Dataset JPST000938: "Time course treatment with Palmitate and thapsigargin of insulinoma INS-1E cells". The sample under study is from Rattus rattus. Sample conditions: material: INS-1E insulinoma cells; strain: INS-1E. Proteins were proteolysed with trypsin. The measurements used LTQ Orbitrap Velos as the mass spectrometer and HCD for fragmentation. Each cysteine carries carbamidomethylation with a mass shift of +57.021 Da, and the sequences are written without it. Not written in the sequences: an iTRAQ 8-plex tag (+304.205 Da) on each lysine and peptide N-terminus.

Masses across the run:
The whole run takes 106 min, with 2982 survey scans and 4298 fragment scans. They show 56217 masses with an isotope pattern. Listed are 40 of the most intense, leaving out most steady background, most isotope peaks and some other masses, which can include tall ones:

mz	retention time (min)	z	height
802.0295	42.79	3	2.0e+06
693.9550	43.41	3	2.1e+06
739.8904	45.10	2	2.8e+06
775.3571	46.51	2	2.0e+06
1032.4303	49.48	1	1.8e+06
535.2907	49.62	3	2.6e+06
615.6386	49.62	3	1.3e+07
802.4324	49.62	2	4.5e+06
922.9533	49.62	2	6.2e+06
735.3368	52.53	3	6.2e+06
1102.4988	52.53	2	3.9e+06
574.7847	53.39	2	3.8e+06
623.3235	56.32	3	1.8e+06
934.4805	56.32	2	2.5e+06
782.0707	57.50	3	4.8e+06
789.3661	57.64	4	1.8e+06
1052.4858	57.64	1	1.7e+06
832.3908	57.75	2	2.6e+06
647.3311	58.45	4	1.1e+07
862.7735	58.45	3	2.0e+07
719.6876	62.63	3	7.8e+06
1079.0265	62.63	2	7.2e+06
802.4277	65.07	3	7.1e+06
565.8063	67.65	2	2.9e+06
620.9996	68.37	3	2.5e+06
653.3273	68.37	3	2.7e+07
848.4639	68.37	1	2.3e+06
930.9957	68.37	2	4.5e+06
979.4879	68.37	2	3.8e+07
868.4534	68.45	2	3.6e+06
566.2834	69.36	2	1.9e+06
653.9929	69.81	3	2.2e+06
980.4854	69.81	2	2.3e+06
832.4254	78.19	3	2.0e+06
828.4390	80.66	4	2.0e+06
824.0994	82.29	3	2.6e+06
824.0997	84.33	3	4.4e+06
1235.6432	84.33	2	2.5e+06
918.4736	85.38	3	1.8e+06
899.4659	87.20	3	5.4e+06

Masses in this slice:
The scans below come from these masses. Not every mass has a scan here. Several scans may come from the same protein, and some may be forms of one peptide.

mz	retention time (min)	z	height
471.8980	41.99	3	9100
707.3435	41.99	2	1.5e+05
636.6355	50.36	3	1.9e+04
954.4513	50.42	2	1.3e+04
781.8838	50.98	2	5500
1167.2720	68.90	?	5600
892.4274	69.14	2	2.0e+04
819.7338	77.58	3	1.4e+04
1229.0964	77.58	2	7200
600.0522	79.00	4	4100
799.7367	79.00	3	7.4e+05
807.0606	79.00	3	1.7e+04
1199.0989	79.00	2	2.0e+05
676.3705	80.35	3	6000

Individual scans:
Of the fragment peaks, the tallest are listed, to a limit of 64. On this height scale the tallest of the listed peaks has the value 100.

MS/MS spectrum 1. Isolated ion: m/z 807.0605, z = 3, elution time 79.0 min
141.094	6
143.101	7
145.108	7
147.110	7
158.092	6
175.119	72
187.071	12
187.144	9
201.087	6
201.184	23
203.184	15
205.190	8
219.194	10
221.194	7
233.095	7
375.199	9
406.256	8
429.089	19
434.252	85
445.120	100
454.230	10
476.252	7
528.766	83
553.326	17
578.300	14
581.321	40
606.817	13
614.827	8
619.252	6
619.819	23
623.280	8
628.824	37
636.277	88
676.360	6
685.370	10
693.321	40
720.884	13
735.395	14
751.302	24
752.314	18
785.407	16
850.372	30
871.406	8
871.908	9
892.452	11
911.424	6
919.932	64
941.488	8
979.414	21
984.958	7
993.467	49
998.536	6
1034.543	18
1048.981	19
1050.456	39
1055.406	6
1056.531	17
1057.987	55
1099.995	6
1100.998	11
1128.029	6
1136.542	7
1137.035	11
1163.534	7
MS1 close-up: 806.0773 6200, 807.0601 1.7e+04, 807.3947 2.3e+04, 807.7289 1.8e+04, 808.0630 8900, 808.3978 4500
Peaks accounted for: 175.12 is y1 +R, 375.20 is y3 +AE, 636.28 is y5 +CT, 751.30 is y6 +D, 850.37 is y7 +V, 979.41 is y8 +E, 1050.46 is y9 +A, 1163.53 is y10 +I, 871.41 is y16++, 919.93 is y17++ +P, 993.47 is y18++ +F, 434.25 is b1 +E, 581.32 is b2 +F, 735.40 is b4 +PG, 1056.53 is b7 +LAD[+21.9819], 158.09 is y1-NH3, 619.25 is y5-NH3, 911.42 is y17-NH3++, 984.96 is y18-NH3++, 406.26 is a1, 553.33 is a2, 201.09 is int(AE), 752.31 is y6 M+1, 871.91 is y16++ M+1
Proposed sequence: EFPGLADVTIAEVDCTAER + a sodium ion in place of a proton (+21.982 Da) (site open) (90%)

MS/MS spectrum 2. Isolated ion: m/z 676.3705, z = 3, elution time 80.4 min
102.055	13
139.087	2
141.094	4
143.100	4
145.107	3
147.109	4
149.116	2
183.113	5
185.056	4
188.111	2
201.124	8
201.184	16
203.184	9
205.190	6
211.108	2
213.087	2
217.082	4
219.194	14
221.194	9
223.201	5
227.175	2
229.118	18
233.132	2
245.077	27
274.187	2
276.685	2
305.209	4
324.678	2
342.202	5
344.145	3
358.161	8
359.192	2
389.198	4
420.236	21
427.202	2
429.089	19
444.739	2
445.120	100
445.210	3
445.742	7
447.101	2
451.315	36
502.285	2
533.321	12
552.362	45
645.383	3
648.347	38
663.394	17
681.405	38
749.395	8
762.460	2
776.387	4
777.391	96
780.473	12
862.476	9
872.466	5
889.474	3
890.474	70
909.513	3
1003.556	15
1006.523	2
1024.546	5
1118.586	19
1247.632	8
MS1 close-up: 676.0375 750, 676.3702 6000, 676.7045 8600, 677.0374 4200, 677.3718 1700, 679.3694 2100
Peaks accounted for: 451.32 is y1 +K, 552.36 is y2 +T, 276.69 is y2++, 681.41 is y3 +E, 780.47 is y4 +V, 909.51 is y5 +E, 1024.55 is y6 +D, 420.24 is b1 +D, 533.32 is b2 +L, 648.35 is b3 +D, 777.39 is b4 +E, 890.47 is b5 +L, 1003.56 is b6 +L, 1118.59 is b7 +D, 1247.63 is b8 +E, 663.39 is y3-H2O, 762.46 is y4-H2O, 1006.52 is y6-H2O, 872.47 is b5-H2O, 749.40 is a4, 862.48 is a5, 201.12 is int(LD-CO), 217.08 is int(DE-CO), 227.18 is int(LL), 229.12 is int(LD), 245.08 is int(DE), 342.20 is int(LLD), 344.15 is int(DEV), 358.16 is int(LDE), 102.06 is immonium E, 305.21 is tag ion
Proposed sequence: DLDELLDEVETK (99%)

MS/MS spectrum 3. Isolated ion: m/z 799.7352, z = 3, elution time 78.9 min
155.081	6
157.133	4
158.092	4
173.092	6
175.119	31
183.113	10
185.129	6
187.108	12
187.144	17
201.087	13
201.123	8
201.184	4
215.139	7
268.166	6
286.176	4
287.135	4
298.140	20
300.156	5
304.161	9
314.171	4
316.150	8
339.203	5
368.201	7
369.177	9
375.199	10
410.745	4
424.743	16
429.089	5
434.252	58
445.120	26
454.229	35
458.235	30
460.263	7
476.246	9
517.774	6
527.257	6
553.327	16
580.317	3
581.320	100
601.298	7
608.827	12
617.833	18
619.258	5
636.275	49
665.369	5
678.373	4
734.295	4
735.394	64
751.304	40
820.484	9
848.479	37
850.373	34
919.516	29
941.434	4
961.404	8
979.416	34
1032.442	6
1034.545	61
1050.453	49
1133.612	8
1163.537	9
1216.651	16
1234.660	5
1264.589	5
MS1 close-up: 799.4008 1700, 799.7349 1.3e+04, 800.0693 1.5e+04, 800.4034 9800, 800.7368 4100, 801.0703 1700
Relative to scan 1, the neutral mass is about 21.98 Da lighter. The peaks in common include scan 1's y1, y3, y5, y6, y7, y8, y9 and y10. Shifted by that mass: that scan's b7 to 1034.55.
Peaks accounted for: 175.12 is y1 +R, 304.16 is y2 +E, 375.20 is y3 +A, 476.25 is y4 +T, 636.28 is y5 +C, 751.30 is y6 +D, 850.37 is y7 +V, 979.42 is y8 +E, 1050.45 is y9 +A, 1163.54 is y10 +I, 1264.59 is y11 +T, 434.25 is b1 +E, 581.32 is b2 +F, 678.37 is b3 +P, 735.39 is b4 +G, 848.48 is b5 +L, 919.52 is b6 +A, 1034.55 is b7 +D, 1133.61 is b8 +V, 1234.66 is b9 +T, 158.09 is y1-NH3, 287.14 is y2-NH3, 458.24 is y4-H2O, 619.26 is y5-NH3, 961.40 is y8-H2O, 1032.44 is y9-H2O, 1216.65 is b9-H2O, 553.33 is a2, 820.48 is a5, 155.08 is int(PG), 157.13 is int(LA-CO), 173.09 is int(TA), 183.11 is int(VT-H2O), 185.13 is int(LA), 187.14 is int(TI-CO), 201.09 is int(AE), 201.12 is int(VT), 215.14 is int(TI), 268.17 is int(PGL), 286.18 is int(TIA), 298.14 is int(DVT-H2O), 300.16 is int(LAD), 314.17 is int(IAE), 316.15 is int(DVT), 339.20 is int(PGLA), 454.23 is int(PGLAD)
Proposed sequence: EFPGLADVTIAEVDCTAER (99%)

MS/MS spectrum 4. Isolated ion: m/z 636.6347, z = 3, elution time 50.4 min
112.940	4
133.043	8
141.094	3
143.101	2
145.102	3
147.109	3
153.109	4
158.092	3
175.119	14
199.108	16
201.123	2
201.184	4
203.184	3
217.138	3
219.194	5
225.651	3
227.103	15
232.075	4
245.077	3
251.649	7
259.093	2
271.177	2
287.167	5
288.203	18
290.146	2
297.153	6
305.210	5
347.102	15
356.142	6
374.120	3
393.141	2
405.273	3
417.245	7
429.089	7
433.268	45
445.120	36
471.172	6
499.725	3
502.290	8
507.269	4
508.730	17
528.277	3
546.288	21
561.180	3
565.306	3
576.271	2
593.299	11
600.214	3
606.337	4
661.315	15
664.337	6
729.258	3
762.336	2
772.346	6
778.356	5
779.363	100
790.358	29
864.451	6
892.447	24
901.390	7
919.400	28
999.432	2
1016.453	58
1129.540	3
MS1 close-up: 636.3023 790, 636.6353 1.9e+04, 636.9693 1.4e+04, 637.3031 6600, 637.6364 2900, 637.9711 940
Peaks accounted for: 175.12 is y1 +R, 288.20 is y2 +L, 417.25 is y3 +E, 546.29 is y4 +E, 661.32 is y5 +D, 790.36 is y6 +E, 919.40 is y7 +E, 1016.45 is y8 +P, 508.73 is y8++, 1129.54 is y9 +L, 433.27 is b1 +Q, 593.30 is b2 +C, 664.34 is b3 +A, 779.36 is b4 +D, 892.45 is b5 +L, 158.09 is y1-NH3, 271.18 is y2-NH3, 528.28 is y4-H2O, 772.35 is y6-H2O, 901.39 is y7-H2O, 999.43 is y8-NH3, 499.73 is y8-H2O++, 576.27 is b2-NH3, 762.34 is b4-NH3, 405.27 is a1, 565.31 is a2, 864.45 is a5, 199.11 is int(PE-CO), 227.10 is int(PE), 232.08 is int(CA), 245.08 is int(ED), 259.09 is int(EE), 347.10 is int(CAD), 356.14 is int(PEE), 374.12 is int(EED), 471.17 is int(PEED), 600.21 is int(PEEDE), 729.26 is int(PEEDEE), 133.04 is immonium C(cam), 305.21 is tag ion
Proposed sequence: QCADLPEEDEELR (99%)

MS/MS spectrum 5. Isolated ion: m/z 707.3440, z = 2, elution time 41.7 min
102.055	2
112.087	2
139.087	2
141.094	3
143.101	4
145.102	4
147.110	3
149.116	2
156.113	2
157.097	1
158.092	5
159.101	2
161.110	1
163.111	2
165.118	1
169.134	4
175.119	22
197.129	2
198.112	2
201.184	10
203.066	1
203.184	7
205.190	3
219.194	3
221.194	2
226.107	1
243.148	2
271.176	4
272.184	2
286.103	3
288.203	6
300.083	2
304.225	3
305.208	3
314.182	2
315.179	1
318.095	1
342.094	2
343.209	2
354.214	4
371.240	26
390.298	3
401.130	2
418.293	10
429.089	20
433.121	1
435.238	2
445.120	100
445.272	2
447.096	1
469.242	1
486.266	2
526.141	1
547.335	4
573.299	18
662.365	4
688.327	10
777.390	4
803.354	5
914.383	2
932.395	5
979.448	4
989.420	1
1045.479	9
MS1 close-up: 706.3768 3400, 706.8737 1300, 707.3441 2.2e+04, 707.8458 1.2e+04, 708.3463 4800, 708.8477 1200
Peaks accounted for: 175.12 is y1 +R, 288.20 is y2 +I, 435.24 is y3 +M[+15.9949], 418.29 is b1 +I, 547.34 is b2 +E, 662.37 is b3 +D, 777.39 is b4 +D, 979.45 is b6 +SD, 158.09 is y1-NH3, 271.18 is y2-NH3, 371.24 is y3-CH4SO, 486.27 is y4-CH4SO, 573.30 is y5-CH4SO, 688.33 is y6-CH4SO, 803.35 is y7-CH4SO, 932.40 is y8-CH4SO, 390.30 is a1, 102.06 is immonium E, 112.09 is immonium R-NH3, 305.21 is tag ion, 272.18 is y2-NH3 M+1
Proposed sequence: IEDDSDM[+15.9949]IR (99%)

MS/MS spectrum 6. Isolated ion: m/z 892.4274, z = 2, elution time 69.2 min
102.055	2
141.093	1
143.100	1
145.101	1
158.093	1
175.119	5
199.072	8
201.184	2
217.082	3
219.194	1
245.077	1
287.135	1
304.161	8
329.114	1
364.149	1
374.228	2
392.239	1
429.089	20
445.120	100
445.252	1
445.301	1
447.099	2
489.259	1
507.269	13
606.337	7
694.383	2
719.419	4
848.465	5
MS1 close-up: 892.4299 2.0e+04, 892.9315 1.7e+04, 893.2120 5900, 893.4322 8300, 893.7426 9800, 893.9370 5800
Peaks accounted for: no assignments
Proposed sequence: no reliable match

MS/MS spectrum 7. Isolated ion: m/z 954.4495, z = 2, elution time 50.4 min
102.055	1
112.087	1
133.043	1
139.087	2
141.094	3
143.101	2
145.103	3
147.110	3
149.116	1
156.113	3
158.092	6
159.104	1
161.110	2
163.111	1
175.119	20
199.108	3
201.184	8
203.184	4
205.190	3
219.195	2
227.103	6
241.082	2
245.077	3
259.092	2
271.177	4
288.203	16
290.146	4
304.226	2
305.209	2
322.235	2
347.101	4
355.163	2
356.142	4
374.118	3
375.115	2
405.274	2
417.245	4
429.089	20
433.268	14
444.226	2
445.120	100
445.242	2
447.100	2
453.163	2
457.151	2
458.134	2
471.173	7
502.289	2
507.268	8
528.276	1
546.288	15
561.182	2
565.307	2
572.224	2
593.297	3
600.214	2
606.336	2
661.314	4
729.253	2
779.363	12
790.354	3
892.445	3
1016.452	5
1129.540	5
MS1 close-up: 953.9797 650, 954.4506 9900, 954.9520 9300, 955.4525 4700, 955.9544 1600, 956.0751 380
Same neutral mass as scan 4, at another charge and at about the same time. Shared peaks include scan 4's y1, y2, y3, y4, y5, y6, y8 and y9.
Peaks accounted for: 175.12 is y1 +R, 288.20 is y2 +L, 417.25 is y3 +E, 546.29 is y4 +E, 661.31 is y5 +D, 790.35 is y6 +E, 1016.45 is y8 +PE, 1129.54 is y9 +L, 433.27 is b1 +Q, 593.30 is b2 +C, 779.36 is b4 +AD, 892.45 is b5 +L, 158.09 is y1-NH3, 271.18 is y2-NH3, 528.28 is y4-H2O, 405.27 is a1, 565.31 is a2, 347.10 is int(CAD), 356.14 is int(PEE), 374.12 is int(EED), 471.17 is int(PEED), 600.21 is int(PEEDE), 729.25 is int(PEEDEE), 102.06 is immonium E, 112.09 is immonium R-NH3, 133.04 is immonium C(cam), 305.21 is tag ion
Proposed sequence: QCADLPEEDEELR (99%)

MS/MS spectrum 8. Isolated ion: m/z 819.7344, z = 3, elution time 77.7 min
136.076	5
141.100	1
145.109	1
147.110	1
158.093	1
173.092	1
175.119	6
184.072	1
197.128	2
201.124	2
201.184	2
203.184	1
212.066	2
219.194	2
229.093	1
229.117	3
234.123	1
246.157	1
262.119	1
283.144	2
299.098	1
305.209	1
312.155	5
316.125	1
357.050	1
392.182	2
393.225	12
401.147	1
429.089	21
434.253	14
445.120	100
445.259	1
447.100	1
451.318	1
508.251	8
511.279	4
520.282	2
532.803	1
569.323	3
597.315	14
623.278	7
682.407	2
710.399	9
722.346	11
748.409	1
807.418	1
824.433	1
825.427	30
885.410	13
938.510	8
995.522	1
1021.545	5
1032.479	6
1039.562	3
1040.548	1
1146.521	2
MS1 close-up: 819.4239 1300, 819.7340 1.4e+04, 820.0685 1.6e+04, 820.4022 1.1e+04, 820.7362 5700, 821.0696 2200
Peaks accounted for: 175.12 is y1 +R, 246.16 is y2 +A, 393.23 is y3 +F, 508.25 is y4 +D, 623.28 is y5 +D, 722.35 is y6 +V, 885.41 is y7 +Y, 1032.48 is y8 +F, 1146.52 is y9 +N, 434.25 is b1 +E, 597.32 is b2 +Y, 710.40 is b3 +L, 825.43 is b4 +D, 938.51 is b5 +L, 1039.56 is b6 +T, 158.09 is y1-NH3, 807.42 is b4-H2O, 1021.55 is b6-H2O, 569.32 is a2, 682.41 is a3, 173.09 is int(TA), 201.12 is int(LD-CO), 229.09 is int(NN), 229.12 is int(LD), 234.12 is int(NF-CO), 262.12 is int(NF), 316.13 is int(SNN), 392.18 is int(YLD), 136.08 is immonium Y, 305.21 is tag ion, 1040.55 is b6 M+1
Proposed sequence: EYLDLTASNNFYVDDFAR (99%)

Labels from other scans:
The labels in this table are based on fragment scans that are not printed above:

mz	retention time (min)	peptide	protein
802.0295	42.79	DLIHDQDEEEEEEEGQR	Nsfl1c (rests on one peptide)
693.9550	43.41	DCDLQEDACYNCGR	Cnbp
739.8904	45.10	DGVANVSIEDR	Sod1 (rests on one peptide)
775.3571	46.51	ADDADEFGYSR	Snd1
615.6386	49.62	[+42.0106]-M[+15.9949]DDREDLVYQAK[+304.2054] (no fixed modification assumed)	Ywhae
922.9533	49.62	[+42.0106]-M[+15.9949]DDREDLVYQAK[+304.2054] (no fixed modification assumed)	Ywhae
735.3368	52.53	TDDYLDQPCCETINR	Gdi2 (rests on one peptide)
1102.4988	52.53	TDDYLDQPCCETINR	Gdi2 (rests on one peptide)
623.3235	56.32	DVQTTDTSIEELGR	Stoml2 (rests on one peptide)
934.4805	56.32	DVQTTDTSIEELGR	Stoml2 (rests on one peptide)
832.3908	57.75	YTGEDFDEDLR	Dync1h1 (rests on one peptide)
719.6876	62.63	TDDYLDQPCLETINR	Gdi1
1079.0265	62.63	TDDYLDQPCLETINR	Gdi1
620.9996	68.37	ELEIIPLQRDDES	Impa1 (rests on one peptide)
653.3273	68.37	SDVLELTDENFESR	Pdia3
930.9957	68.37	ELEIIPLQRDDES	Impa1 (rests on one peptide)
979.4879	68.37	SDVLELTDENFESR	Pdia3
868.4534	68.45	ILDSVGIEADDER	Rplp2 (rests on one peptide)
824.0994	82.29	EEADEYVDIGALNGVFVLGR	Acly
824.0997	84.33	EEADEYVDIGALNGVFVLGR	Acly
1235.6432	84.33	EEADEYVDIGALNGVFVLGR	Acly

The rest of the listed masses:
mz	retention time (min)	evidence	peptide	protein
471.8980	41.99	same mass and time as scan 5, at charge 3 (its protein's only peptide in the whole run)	IEDDSDM[+15.9949]IR	Stxbp3 (rests on one peptide)
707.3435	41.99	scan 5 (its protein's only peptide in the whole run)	IEDDSDM[+15.9949]IR	Stxbp3 (rests on one peptide)
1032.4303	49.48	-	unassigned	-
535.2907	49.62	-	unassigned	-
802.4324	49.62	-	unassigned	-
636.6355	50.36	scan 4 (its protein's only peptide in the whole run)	QCADLPEEDEELR	Vps18 (rests on one peptide)
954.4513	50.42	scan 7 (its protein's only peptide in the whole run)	QCADLPEEDEELR	Vps18 (rests on one peptide)
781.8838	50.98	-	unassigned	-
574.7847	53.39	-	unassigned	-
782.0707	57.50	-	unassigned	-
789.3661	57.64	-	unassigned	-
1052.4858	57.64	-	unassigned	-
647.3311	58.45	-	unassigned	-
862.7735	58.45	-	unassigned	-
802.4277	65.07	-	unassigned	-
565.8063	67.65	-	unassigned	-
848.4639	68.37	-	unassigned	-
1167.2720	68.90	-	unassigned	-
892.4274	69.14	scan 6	unassigned	-
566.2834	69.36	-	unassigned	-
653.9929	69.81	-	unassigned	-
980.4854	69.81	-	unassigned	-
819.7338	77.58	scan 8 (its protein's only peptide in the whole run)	EYLDLTASNNFYVDDFAR	Uggt1 (rests on one peptide)
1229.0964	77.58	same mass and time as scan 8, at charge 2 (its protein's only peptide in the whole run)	EYLDLTASNNFYVDDFAR	Uggt1 (rests on one peptide)
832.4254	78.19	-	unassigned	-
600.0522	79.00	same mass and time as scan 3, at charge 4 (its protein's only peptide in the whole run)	EFPGLADVTIAEVDCTAER	Txndc5 (rests on one peptide)
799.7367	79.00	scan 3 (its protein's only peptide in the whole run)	EFPGLADVTIAEVDCTAER	Txndc5 (rests on one peptide)
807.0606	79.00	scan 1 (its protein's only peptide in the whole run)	EFPGLADVTIAEVDCTAER + a sodium ion in place of a proton (+21.982 Da) (site open)	Txndc5 (rests on one peptide)
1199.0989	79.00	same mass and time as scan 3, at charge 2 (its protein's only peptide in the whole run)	EFPGLADVTIAEVDCTAER	Txndc5 (rests on one peptide)
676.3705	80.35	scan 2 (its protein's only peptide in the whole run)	DLDELLDEVETK	Cfap418 (rests on one peptide)
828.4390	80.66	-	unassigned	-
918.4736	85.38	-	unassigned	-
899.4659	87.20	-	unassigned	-